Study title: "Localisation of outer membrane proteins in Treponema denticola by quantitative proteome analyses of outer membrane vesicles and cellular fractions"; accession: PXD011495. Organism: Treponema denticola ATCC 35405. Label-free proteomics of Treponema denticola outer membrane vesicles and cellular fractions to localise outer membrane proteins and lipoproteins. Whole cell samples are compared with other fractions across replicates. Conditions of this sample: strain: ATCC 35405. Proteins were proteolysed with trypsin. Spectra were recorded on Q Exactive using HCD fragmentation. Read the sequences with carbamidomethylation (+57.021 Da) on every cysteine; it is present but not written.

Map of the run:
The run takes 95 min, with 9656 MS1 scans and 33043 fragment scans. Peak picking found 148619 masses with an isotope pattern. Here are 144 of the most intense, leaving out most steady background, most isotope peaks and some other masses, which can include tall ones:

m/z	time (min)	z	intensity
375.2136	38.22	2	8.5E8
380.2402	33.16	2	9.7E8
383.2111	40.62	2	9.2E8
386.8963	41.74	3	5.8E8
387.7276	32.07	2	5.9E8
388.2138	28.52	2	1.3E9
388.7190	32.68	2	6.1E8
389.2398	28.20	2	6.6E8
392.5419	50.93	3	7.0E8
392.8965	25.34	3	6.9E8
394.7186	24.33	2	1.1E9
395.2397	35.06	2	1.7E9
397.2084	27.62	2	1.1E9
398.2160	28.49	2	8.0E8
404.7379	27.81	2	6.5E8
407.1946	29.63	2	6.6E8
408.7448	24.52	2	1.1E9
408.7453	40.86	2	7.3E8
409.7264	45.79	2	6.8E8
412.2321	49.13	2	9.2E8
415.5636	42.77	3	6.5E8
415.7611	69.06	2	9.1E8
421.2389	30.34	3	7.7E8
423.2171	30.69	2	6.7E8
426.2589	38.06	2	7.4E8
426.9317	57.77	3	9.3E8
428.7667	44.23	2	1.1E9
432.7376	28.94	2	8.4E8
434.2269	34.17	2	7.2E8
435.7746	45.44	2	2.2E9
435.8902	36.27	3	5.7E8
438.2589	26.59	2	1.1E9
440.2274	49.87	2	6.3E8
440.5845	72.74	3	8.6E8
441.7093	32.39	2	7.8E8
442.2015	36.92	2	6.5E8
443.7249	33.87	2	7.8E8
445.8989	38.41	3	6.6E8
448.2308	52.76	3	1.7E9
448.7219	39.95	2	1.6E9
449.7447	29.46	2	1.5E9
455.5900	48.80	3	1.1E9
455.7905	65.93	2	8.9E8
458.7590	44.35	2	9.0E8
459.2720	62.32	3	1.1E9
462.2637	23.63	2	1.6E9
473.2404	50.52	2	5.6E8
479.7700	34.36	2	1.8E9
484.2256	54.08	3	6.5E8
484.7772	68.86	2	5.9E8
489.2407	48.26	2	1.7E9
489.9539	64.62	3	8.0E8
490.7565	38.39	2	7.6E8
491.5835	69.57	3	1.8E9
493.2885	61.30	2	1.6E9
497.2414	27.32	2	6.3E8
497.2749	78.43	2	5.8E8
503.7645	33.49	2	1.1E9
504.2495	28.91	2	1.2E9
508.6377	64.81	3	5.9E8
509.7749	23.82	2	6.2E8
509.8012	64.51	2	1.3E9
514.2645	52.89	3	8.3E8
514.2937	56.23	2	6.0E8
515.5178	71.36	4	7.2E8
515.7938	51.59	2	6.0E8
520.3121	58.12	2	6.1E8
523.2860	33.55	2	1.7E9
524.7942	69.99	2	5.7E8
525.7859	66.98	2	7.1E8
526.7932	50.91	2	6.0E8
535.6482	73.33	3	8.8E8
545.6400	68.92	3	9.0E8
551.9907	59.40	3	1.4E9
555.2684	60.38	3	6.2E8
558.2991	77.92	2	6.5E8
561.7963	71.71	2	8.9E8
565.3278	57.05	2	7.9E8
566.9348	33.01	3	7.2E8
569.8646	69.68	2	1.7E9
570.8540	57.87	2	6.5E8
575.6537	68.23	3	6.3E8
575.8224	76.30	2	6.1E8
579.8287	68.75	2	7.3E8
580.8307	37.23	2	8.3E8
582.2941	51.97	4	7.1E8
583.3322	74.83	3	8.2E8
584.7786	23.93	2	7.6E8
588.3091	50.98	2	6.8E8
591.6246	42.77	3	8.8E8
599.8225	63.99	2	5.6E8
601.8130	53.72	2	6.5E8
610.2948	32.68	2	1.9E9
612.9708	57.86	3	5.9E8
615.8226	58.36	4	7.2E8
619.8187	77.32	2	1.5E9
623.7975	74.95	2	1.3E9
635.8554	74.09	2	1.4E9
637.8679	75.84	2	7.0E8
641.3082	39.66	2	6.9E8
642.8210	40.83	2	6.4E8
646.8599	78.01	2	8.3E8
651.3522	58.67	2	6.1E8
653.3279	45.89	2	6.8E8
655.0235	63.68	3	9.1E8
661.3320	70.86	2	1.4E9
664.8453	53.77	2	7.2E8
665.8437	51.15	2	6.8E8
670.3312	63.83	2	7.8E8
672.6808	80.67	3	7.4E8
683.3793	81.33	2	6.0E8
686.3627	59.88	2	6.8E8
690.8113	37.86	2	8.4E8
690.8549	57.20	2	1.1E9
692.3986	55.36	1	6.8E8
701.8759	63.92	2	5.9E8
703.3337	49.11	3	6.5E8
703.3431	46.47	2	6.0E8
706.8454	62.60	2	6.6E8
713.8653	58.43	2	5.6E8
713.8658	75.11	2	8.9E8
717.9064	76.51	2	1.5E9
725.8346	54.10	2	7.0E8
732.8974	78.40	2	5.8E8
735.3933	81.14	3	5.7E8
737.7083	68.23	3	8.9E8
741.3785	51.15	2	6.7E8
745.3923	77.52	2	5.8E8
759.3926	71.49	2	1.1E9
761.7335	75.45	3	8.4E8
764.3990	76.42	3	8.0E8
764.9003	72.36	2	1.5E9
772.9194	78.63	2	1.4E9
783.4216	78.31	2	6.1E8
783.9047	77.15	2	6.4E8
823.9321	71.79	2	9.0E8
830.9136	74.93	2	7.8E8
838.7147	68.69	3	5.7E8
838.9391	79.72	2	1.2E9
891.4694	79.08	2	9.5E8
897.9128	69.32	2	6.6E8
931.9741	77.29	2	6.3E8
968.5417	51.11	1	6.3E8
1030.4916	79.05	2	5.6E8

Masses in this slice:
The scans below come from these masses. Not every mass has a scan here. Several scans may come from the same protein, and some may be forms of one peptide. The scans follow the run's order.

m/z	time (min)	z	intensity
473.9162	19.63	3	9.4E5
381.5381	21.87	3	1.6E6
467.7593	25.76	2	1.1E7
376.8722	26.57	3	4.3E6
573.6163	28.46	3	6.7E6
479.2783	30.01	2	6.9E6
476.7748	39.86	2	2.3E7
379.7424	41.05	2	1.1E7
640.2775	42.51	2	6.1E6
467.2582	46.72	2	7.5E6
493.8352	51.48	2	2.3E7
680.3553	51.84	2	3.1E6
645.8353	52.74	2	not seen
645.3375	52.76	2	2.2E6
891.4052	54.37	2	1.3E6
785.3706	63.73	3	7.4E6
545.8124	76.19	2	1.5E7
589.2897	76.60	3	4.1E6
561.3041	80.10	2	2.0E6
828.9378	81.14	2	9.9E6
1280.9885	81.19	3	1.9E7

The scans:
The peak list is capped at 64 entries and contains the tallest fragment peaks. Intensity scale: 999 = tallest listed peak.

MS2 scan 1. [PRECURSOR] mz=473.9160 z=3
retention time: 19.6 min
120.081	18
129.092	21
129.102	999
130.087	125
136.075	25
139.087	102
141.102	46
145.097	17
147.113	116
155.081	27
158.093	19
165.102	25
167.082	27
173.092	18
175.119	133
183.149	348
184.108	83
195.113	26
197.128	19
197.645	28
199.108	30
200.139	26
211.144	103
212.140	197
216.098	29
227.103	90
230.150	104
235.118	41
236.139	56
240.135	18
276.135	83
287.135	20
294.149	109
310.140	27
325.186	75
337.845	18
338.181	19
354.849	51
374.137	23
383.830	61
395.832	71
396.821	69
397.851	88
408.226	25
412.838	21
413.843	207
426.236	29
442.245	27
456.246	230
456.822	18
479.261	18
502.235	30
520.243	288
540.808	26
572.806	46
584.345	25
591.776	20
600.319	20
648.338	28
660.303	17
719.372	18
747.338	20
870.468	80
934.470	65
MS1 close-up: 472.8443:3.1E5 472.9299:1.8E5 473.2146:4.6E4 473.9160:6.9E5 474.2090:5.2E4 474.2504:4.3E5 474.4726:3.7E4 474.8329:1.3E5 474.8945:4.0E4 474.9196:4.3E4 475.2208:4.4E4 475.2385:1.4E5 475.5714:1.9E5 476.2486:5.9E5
Assigned peaks:
mz,ion
147.113,y(1) +K
294.149,y(2) +M[Oxidation]
520.243,y(4) +PE
648.338,y(5) +K
719.372,y(6) +A
934.470,y(8) +NT
572.806,y(10)++ +PI
276.135,b(2) +M[Oxidation]K
600.319,b(5) +PIN
129.102,y(1)-H2O
130.087,y(1)-NH3
230.150,y(2)-CH4SO
456.246,y(4)-CH4SO
502.235,y(4)-H2O
584.345,y(5)-CH4SO
870.468,y(8)-CH4SO
540.808,y(10)-CH4SO++
212.140,b(2)-CH4SO
442.245,b(8)-NH3++
Hits:
#1 M[Oxidation]KPINTAKPEM[Oxidation]K - very strong

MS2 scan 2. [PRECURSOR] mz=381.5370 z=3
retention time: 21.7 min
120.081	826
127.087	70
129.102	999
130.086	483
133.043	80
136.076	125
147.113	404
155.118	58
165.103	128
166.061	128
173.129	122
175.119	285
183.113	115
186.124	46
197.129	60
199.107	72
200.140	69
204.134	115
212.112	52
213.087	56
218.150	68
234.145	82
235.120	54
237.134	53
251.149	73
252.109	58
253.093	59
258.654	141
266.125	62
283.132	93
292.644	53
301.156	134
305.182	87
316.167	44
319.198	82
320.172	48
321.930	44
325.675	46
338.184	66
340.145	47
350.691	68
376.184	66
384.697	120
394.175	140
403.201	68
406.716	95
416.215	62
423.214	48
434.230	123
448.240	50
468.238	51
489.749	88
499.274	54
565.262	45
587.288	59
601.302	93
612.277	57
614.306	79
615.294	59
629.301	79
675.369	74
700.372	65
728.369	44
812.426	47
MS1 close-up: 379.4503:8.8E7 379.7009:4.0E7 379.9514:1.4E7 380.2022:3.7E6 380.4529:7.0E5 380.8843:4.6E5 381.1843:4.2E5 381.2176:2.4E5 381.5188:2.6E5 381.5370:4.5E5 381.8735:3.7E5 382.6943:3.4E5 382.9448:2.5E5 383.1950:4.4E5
Assigned peaks:
mz,ion
147.113,y(1) +K
218.150,y(2) +A
319.198,y(3) +T
448.240,y(4) +E
675.369,y(6) +NL
338.184,y(6)++
812.426,y(7) +H
406.716,y(7)++
200.140,b(2) +KA
468.238,b(4) +MH
129.102,y(1)-H2O
130.086,y(1)-NH3
183.113,b(2)-NH3
283.132,b(5)-NH3++
489.749,b(9)-H2O++
340.145,AMH internal
Hits:
#1 KAMHNLETAK - very strong

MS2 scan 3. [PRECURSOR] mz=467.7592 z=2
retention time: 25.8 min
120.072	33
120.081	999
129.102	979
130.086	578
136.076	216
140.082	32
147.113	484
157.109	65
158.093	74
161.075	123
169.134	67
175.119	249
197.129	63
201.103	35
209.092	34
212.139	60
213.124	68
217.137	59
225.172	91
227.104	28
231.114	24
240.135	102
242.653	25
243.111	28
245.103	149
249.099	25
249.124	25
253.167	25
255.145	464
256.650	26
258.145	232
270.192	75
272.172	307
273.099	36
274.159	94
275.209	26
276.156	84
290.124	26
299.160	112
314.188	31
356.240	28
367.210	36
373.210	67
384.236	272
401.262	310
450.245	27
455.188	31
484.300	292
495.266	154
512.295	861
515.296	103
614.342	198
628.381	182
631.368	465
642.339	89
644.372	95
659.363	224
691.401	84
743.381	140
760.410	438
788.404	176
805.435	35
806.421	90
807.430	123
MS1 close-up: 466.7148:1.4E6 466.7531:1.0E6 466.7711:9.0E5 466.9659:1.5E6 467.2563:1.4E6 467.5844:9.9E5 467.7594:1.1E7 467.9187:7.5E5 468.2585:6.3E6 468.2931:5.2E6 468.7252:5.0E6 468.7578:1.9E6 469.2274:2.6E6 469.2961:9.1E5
Assigned peaks:
mz,ion
147.113,y(1) +K
276.156,y(2) +E
270.192,b(2) +RL
384.236,b(3) +N
512.295,b(4) +Q
256.650,b(4)++
659.363,b(5) +F
788.404,b(6) +E
129.102,y(1)-H2O
130.086,y(1)-NH3
258.145,y(2)-H2O
253.167,b(2)-NH3
367.210,b(3)-NH3
495.266,b(4)-NH3
642.339,b(5)-NH3
356.240,a(3)
484.300,a(4)
631.368,a(5)
760.410,a(6)
243.111,NQ internal
120.081,imm. F
Hits:
#1 RLNQFEK - very strong

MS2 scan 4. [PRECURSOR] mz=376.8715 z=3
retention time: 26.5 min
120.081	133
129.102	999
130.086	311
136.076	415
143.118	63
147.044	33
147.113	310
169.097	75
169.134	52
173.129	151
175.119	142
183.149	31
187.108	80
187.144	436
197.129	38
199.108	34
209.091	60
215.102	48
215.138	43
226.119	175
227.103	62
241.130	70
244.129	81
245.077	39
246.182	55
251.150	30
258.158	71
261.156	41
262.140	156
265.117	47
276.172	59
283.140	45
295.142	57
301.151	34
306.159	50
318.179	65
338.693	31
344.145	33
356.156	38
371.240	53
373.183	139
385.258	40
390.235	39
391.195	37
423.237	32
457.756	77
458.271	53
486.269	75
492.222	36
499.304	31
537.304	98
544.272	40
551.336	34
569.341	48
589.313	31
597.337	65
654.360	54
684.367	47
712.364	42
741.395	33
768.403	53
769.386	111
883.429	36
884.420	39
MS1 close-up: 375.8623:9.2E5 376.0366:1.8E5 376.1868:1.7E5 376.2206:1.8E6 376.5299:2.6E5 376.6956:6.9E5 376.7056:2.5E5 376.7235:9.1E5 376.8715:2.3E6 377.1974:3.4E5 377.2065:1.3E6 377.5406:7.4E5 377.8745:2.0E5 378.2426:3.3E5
Assigned peaks:
mz,ion
147.113,y(1) +K
261.156,y(2) +N
318.179,y(3) +G
544.272,y(5) +PE
457.756,y(8)++ +TRL
215.102,b(2) +VD
129.102,y(1)-H2O
130.086,y(1)-NH3
244.129,y(2)-NH3
301.151,y(3)-NH3
187.108,a(2)
Hits:
#1 VDTRLPEGNK - very strong

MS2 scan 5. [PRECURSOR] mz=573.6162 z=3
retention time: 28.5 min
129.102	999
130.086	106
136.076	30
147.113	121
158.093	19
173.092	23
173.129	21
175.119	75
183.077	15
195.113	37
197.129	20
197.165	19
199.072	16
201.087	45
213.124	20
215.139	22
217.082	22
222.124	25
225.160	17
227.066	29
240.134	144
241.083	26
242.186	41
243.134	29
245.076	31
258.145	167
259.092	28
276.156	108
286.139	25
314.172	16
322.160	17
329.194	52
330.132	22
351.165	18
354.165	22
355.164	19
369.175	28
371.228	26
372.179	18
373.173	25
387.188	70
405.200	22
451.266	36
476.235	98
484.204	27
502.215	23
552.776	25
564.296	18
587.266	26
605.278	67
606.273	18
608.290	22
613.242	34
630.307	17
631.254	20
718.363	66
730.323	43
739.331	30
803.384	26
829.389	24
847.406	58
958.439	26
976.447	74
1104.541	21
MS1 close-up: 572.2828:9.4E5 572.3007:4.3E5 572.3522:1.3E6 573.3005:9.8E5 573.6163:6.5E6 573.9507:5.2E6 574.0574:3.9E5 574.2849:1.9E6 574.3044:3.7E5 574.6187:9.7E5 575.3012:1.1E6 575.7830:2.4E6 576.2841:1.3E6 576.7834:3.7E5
Assigned peaks:
mz,ion
147.113,y(1) +K
276.156,y(2) +E
405.200,y(3) +E
476.235,y(4) +A
605.278,y(5) +E
718.363,y(6) +L
847.406,y(7) +E
976.447,y(8) +E
1104.541,y(9) +K
552.776,y(9)++
739.331,y(12)++ +EDE
803.384,y(13)++ +K
242.186,b(2) +LK
371.228,b(3) +E
129.102,y(1)-H2O
130.086,y(1)-NH3
258.145,y(2)-H2O
387.188,y(3)-H2O
587.266,y(5)-H2O
829.389,y(7)-H2O
958.439,y(8)-H2O
608.290,y(10)-H2O++
730.323,y(12)-H2O++
225.160,b(2)-NH3
314.172,LEA internal
330.132,EAE internal
354.165,EEL-H2O internal
355.164,KED-H2O internal
372.179,EEL internal
373.173,KED internal
502.215,KEDE internal
Hits:
#1 LKEDEKEELEAEEK - very strong

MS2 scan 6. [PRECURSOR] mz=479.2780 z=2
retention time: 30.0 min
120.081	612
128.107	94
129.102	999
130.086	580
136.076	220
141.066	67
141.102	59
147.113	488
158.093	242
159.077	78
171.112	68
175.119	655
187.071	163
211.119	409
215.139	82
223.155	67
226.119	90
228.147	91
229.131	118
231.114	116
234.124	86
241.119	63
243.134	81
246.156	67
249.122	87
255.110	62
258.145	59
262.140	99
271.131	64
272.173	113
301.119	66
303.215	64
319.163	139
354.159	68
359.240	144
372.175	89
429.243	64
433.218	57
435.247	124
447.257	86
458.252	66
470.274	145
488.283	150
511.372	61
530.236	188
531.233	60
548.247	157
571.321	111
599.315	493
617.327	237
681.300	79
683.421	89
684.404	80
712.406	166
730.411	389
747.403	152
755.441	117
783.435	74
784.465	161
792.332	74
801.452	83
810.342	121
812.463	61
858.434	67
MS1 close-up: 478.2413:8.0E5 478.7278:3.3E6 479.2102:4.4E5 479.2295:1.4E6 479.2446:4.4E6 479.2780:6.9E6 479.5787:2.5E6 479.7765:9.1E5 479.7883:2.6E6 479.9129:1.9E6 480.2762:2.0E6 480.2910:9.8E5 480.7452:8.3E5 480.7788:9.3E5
Assigned peaks:
mz,ion
175.119,y(1) +R
246.156,y(2) +A
359.240,y(3) +I
488.283,y(4) +E
617.327,y(5) +E
730.411,y(6) +L
228.147,b(2) +AR
470.274,b(4) +LE
599.315,b(5) +E
712.406,b(6) +I
783.435,b(7) +A
158.093,y(1)-NH3
229.131,y(2)-NH3
435.247,y(7)-NH3++
211.119,b(2)-NH3
571.321,a(5)
684.404,a(6)
755.441,a(7)
372.175,LEE internal
Hits:
#1 ARLEEIAR - very strong

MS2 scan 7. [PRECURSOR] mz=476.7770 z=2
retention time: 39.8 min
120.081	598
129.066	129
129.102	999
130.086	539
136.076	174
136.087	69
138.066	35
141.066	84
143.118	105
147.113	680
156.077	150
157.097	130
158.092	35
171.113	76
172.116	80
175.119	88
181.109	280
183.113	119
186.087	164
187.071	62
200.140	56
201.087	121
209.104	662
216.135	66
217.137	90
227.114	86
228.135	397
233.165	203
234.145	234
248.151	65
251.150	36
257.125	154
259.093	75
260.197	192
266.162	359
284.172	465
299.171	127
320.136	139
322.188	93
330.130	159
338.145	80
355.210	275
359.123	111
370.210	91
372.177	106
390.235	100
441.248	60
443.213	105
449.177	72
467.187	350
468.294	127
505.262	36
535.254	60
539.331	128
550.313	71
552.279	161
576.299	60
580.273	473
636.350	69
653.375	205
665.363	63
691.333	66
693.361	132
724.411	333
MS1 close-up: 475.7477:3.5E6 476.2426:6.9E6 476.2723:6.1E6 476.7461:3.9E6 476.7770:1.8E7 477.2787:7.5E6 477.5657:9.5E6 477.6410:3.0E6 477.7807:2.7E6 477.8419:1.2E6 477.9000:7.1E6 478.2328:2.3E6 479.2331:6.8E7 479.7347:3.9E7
Assigned peaks:
mz,ion
147.113,y(1) +K
260.197,y(2) +L
209.104,b(2) +HA
338.145,b(3) +E
467.187,b(4) +E
580.273,b(5) +L
693.361,b(6) +L
129.102,y(1)-H2O
130.086,y(1)-NH3
320.136,b(3)-H2O
449.177,b(4)-H2O
181.109,a(2)
552.279,a(5)
665.363,a(6)
330.130,AEE internal
372.177,EEL internal
443.213,AEEL internal
Hits:
#1 HAEELLLK - very strong

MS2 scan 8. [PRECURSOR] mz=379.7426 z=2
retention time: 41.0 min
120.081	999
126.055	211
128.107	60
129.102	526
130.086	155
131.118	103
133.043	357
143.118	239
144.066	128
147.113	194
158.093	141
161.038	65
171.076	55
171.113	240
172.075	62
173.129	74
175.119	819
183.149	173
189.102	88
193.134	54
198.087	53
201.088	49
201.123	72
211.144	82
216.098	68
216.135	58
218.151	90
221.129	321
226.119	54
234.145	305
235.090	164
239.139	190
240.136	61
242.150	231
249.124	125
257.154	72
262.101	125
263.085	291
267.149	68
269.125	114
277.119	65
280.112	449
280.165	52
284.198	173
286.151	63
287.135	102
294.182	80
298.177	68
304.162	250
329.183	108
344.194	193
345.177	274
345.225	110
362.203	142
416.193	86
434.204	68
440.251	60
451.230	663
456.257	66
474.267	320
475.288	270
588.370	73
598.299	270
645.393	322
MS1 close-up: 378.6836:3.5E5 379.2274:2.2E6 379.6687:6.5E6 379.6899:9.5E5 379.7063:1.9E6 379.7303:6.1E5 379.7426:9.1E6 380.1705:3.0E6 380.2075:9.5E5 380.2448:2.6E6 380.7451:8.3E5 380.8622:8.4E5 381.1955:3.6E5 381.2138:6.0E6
Assigned peaks:
mz,ion
147.113,y(1) +K
234.145,y(2) +S
362.203,y(3) +Q
475.288,y(4) +L
588.370,y(5) +I
645.393,y(6) +G
171.113,b(2) +IG
284.198,b(3) +I
129.102,y(1)-H2O
130.086,y(1)-NH3
216.135,y(2)-H2O
344.194,y(3)-H2O
345.177,y(3)-NH3
143.118,a(2)
329.183,LQS internal
Hits:
#1 IGILQSK - very strong

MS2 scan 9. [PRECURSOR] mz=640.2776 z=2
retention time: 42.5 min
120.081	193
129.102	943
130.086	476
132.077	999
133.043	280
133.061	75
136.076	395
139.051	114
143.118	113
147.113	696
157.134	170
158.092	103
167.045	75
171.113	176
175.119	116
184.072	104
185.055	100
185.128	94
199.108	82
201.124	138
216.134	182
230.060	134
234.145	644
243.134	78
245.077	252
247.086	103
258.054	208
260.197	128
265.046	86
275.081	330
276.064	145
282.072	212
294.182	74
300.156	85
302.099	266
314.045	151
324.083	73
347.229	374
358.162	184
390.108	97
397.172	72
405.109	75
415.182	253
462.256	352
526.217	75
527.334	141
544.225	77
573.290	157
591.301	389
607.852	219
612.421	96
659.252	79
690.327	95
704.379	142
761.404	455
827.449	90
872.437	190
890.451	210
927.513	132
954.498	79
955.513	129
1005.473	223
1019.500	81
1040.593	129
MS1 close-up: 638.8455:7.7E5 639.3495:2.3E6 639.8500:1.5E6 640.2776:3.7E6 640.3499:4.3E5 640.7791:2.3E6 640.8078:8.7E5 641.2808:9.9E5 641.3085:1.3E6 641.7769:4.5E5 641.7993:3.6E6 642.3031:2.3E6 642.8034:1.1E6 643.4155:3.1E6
Assigned peaks:
mz,ion
147.113,y(1) +K
234.145,y(2) +S
347.229,y(3) +L
462.256,y(4) +D
591.301,y(5) +E
704.379,y(6) +L
761.404,y(7) +G
890.451,y(8) +E
1005.473,y(9) +D
275.081,b(2) +NC
390.108,b(3) +D
129.102,y(1)-H2O
130.086,y(1)-NH3
216.134,y(2)-H2O
573.290,y(5)-H2O
872.437,y(8)-H2O
258.054,b(2)-NH3
247.086,a(2)
300.156,EGL internal
302.099,DEG internal
358.162,LED internal
405.109,CDE internal
415.182,DEGL internal
133.043,imm. C(cam)
Hits:
#1 NCDEGLEDLSK - very strong

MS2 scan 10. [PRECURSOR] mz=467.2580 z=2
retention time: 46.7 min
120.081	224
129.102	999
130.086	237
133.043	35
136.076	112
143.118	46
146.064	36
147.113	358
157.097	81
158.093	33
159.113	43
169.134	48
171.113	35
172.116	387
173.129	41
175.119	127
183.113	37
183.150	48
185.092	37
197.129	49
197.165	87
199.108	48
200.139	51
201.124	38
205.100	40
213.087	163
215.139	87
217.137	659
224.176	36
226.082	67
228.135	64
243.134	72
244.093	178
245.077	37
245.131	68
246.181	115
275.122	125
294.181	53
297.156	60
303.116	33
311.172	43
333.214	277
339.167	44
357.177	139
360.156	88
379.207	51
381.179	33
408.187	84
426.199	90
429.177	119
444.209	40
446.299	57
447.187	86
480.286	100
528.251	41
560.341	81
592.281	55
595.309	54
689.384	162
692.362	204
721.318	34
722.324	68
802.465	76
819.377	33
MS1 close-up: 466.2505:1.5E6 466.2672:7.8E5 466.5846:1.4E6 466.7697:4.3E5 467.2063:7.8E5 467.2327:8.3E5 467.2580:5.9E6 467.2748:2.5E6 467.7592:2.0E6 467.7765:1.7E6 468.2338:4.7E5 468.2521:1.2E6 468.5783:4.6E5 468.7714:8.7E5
Assigned peaks:
mz,ion
147.113,y(1) +K
246.181,y(2) +V
333.214,y(3) +S
446.299,y(4) +I
560.341,y(5) +N
689.384,y(6) +E
802.465,y(7) +L
245.131,b(2) +ML
129.102,y(1)-H2O
130.086,y(1)-NH3
215.139,y(4)-NH3++
217.137,a(2)
339.167,LEN-H2O internal
357.177,LEN internal
444.209,ENIS internal
Hits:
#1 MLENISVK - very strong

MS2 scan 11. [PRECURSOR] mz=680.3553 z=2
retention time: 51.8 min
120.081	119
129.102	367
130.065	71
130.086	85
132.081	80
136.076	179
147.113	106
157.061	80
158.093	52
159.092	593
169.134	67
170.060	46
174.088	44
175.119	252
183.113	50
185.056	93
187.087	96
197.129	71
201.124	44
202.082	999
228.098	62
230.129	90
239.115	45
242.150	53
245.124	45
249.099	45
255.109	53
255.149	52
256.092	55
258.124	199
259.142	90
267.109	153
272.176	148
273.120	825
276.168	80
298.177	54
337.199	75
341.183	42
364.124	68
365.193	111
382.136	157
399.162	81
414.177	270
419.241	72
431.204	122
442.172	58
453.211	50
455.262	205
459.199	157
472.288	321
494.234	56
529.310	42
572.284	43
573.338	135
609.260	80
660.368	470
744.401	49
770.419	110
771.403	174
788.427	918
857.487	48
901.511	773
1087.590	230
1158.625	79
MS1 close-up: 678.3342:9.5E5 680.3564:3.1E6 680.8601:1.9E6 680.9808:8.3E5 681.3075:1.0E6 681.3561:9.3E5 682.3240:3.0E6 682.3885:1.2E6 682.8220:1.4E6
Assigned peaks:
mz,ion
175.119,y(1) +R
276.168,y(2) +T
472.288,y(4) +PV
573.338,y(5) +T
660.368,y(6) +S
788.427,y(7) +Q
901.511,y(8) +I
1087.590,y(9) +W
1158.625,y(10) +A
202.082,b(2) +SN
273.120,b(3) +A
459.199,b(4) +W
572.284,b(5) +I
158.093,y(1)-NH3
259.142,y(2)-NH3
455.262,y(4)-NH3
770.419,y(7)-H2O
771.403,y(7)-NH3
185.056,b(2)-NH3
255.109,b(3)-H2O
256.092,b(3)-NH3
442.172,b(4)-NH3
174.088,a(2)
245.124,a(3)
431.204,a(4)
169.134,PV-CO internal
183.113,VT-H2O internal
197.129,PV internal
201.124,VT internal
230.129,AW-CO internal
242.150,IQ internal
258.124,AW internal
298.177,TPV internal
159.092,imm. W
Hits:
#1 SNAWIQSTPVTR - very strong

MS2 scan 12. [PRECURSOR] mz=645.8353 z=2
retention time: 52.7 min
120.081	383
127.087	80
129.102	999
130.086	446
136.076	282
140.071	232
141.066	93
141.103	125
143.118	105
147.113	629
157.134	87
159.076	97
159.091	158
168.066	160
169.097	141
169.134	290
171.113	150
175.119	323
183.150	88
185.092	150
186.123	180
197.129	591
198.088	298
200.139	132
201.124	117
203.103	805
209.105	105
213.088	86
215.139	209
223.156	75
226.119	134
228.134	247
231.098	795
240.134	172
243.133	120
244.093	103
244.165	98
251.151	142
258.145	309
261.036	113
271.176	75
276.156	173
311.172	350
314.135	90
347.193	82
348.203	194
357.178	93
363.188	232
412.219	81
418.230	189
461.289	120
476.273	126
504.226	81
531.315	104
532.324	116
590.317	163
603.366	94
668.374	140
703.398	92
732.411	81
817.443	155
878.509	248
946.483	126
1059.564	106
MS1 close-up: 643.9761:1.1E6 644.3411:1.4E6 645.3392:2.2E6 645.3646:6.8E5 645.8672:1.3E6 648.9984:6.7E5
Assigned peaks:
mz,ion
147.113,y(1) +K
276.156,y(2) +E
363.188,y(3) +S
476.273,y(4) +L
590.317,y(5) +N
703.398,y(6) +L
817.443,y(7) +N
946.483,y(8) +E
1059.564,y(9) +L
231.098,b(2) +TE
129.102,y(1)-H2O
130.086,y(1)-NH3
258.145,y(2)-H2O
213.088,b(2)-H2O
203.103,a(2)
357.178,LEN internal
Hits:
#1 TELENLNLSEK at M+1 - very strong

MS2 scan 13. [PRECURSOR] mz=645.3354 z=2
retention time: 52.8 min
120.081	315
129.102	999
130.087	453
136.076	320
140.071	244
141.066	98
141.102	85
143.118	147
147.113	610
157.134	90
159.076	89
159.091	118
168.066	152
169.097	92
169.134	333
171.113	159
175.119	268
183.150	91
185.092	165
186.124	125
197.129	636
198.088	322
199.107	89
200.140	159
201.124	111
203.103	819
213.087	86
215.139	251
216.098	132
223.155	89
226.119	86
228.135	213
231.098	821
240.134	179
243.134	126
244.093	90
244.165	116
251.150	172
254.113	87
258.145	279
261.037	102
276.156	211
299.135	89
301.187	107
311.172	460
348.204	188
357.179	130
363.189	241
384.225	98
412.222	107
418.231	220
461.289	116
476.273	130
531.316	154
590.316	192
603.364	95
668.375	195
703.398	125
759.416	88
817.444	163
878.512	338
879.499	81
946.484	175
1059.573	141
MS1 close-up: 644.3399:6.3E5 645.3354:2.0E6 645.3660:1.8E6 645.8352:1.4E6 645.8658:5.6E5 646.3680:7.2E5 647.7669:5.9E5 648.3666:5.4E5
Assigned peaks:
mz,ion
147.113,y(1) +K
276.156,y(2) +E
363.189,y(3) +S
476.273,y(4) +L
590.316,y(5) +N
703.398,y(6) +L
817.444,y(7) +N
946.484,y(8) +E
1059.573,y(9) +L
231.098,b(2) +TE
129.102,y(1)-H2O
130.087,y(1)-NH3
258.145,y(2)-H2O
213.087,b(2)-H2O
203.103,a(2)
357.179,LEN internal
Hits:
#1 TELENLNLSEK - very strong

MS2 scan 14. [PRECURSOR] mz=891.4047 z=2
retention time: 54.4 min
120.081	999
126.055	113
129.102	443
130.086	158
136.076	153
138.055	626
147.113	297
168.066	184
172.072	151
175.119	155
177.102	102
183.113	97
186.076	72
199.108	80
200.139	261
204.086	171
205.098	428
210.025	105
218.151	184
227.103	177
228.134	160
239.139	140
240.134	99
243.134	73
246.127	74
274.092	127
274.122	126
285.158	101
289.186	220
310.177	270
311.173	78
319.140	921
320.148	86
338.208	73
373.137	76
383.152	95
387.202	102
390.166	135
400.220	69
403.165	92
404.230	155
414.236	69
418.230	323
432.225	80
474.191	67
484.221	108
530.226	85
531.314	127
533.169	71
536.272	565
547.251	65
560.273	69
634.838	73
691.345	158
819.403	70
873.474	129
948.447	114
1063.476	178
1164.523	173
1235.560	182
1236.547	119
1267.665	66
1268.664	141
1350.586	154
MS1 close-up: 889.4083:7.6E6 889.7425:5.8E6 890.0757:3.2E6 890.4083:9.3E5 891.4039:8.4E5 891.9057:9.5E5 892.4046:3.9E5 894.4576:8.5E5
Assigned peaks:
mz,ion
147.113,y(1) +K
218.151,y(2) +A
289.186,y(3) +A
418.230,y(4) +E
531.314,y(5) +I
691.345,y(6) +C
819.403,y(7) +Q
948.447,y(8) +E
1063.476,y(9) +D
1164.523,y(10) +T
1235.560,y(11) +A
1350.586,y(12) +D
205.098,b(2) +FG
319.140,b(3) +N
432.225,b(4) +L
547.251,b(5) +D
129.102,y(1)-H2O
130.086,y(1)-NH3
200.139,y(2)-H2O
400.220,y(4)-H2O
530.226,b(5)-NH3
177.102,a(2)
404.230,a(4)
172.072,GN internal
228.134,NL internal
243.134,IE internal
246.127,CI-CO internal
274.122,CI internal
285.158,GNL internal
373.137,DEQ internal
403.165,CIE internal
533.169,DEQC internal
120.081,imm. F
Hits:
#1 FGNLDATDEQCIEAAK - very strong

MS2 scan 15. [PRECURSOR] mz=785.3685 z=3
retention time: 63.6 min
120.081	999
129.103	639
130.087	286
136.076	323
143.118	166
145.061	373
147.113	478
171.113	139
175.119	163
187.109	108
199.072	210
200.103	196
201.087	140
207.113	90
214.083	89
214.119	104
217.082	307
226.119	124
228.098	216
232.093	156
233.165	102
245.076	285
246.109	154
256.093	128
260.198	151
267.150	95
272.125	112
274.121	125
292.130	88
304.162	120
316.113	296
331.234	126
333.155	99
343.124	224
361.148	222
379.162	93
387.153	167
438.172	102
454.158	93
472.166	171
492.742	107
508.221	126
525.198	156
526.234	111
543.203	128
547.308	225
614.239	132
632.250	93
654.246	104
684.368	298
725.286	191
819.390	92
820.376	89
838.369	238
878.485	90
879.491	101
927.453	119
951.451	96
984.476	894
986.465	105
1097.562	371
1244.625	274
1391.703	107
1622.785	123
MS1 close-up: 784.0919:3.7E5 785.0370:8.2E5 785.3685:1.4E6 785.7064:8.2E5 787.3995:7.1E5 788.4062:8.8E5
Assigned peaks:
mz,ion
147.113,y(1) +K
260.198,y(2) +L
331.234,y(3) +A
547.308,y(5) +SE
684.368,y(6) +H
927.453,y(8) +NE
984.476,y(9) +G
492.742,y(9)++
1097.562,y(10) +I
1244.625,y(11) +F
1391.703,y(12) +F
1622.785,y(15) +SGS
145.061,b(2) +SG
246.109,b(3) +T
632.250,b(7)
129.103,y(1)-H2O
130.087,y(1)-NH3
228.098,b(3)-H2O
343.124,b(4)-H2O
472.166,b(5)-H2O
543.203,b(6)-H2O
614.239,b(7)-H2O
143.118,AV-CO internal
171.113,AV internal
187.109,VS internal
199.072,TD-H2O internal
201.087,EA internal
214.083,SGS-H2O internal
217.082,TD internal
232.093,SGS internal
245.076,DE internal
272.125,EAA internal
274.121,GSF-H2O internal
292.130,GSF internal
316.113,DEA internal
379.162,SGSF internal
387.153,DEAA internal
438.172,GNEH internal
120.081,imm. F
Hits:
#1 SGTDEAAVSGSFFIGNEHSEALK at M+1 - very strong

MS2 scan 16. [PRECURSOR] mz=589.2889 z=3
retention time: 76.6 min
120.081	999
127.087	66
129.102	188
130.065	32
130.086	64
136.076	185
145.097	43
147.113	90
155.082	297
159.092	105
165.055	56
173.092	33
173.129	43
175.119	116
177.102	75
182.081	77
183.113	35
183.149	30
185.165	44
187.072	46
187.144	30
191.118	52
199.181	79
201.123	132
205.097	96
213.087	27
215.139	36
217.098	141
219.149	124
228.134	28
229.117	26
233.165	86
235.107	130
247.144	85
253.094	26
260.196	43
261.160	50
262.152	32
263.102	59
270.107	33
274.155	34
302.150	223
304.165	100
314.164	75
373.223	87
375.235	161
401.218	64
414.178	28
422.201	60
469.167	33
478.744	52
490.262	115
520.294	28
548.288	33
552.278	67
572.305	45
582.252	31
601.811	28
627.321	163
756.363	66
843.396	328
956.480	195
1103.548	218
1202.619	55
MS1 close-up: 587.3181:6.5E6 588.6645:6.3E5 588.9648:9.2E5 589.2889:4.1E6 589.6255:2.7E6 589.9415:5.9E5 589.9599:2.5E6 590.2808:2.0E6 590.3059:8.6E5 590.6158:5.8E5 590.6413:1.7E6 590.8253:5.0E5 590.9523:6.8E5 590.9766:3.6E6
Assigned peaks:
mz,ion
175.119,y(1) +R
262.152,y(2) +S
375.235,y(3) +L
490.262,y(4) +D
627.321,y(5) +H
314.164,y(5)++
756.363,y(6) +E
843.396,y(7) +S
422.201,y(7)++
956.480,y(8) +L
478.744,y(8)++
1103.548,y(9) +F
552.278,y(9)++
1202.619,y(10) +V
601.811,y(10)++
263.102,b(2) +FD
235.107,a(2)
127.087,PG-CO internal
155.082,PG internal
173.129,LS-CO internal
177.102,GF-CO internal
183.113,LS-H2O internal
201.123,LS internal
205.097,GF internal
213.087,DP internal
219.149,FV-CO internal
229.117,DL internal
233.165,FL-CO internal
247.144,FV internal
253.094,HD internal
261.160,FL internal
270.107,DPG internal
302.150,PGF internal
304.165,GFV internal
401.218,PGFV internal
469.167,SEHD internal
548.288,PGFVF internal
120.081,imm. F
Hits:
#1 FDPGFVFLSEHDLSR - very strong

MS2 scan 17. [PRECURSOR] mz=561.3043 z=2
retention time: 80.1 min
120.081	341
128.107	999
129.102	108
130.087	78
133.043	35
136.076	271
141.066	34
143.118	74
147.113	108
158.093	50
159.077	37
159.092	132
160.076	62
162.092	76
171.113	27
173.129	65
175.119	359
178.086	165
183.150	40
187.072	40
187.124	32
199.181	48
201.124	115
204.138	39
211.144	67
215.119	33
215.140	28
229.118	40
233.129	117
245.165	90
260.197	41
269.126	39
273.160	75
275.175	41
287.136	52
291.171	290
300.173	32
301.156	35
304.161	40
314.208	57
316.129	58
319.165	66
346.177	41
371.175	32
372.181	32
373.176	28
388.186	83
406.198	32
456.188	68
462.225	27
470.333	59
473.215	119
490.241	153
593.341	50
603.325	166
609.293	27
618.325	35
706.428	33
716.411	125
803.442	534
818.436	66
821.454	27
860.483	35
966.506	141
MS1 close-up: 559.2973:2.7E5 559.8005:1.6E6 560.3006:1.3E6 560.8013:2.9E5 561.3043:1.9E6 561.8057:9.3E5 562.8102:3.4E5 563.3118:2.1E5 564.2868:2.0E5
Assigned peaks: none
Hits: no peptide assigned

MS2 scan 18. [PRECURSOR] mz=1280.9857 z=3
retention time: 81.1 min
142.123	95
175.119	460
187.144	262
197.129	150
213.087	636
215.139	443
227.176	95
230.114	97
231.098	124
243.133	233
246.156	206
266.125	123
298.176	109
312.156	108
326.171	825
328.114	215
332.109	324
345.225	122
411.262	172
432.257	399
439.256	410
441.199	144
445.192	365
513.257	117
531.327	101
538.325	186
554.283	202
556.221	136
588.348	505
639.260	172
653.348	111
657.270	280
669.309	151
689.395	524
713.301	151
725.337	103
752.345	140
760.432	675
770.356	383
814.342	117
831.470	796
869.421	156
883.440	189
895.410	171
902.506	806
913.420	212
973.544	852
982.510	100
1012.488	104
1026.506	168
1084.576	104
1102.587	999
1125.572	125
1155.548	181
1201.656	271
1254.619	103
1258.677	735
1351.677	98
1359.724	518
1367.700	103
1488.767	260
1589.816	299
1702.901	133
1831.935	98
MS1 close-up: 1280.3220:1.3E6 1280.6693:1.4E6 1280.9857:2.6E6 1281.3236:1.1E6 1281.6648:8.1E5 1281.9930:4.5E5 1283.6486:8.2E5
Assigned peaks: none
Hits: no peptide assigned

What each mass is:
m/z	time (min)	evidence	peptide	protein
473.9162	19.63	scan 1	M[Oxidation]KPINTAKPEM[Oxidation]K	ABC transporter, ATP-binding/permease protein (Q73QT4)
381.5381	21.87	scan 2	KAMHNLETAK	recN
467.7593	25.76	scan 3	RLNQFEK	recN
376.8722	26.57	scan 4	VDTRLPEGNK	recN
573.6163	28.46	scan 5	LKEDEKEELEAEEK	recN
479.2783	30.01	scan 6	ARLEEIAR	recN
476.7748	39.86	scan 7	HAEELLLK	recN
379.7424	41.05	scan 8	IGILQSK	recN
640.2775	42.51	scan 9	NCDEGLEDLSK	recN
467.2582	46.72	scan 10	MLENISVK	recN
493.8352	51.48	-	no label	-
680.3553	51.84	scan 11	SNAWIQSTPVTR	recN
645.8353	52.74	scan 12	TELENLNLSEK at M+1	recN
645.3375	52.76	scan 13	TELENLNLSEK	recN
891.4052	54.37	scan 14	FGNLDATDEQCIEAAK	ABC transporter, ATP-binding/permease protein (Q73QT4)
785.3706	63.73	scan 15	SGTDEAAVSGSFFIGNEHSEALK at M+1	recN
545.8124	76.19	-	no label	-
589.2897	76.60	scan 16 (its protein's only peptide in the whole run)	FDPGFVFLSEHDLSR	YkgJ family cysteine cluster protein (Q73MG8) (rests on one peptide)
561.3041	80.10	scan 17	no label	-
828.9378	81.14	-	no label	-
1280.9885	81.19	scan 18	no label	-

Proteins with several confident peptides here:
- Scans 1 and 14: 2 peptides of ABC transporter, ATP-binding/permease protein (TDE_0359, Q73QT4). These scans cover residues 1-12 and 492-507 of its 635 residues.
- Scans 2, 3, 4, 5, 6, 7, 8, 9, 10, 11, 12, 13 and 15: 12 peptides of DNA repair protein RecN (recN, Q73N55). These scans cover residues 1-8, 57-79, 105-116, 173-183, 204-224, 248-268, 350-356, 397-406, 530-537 and 551-558 of its 561 residues.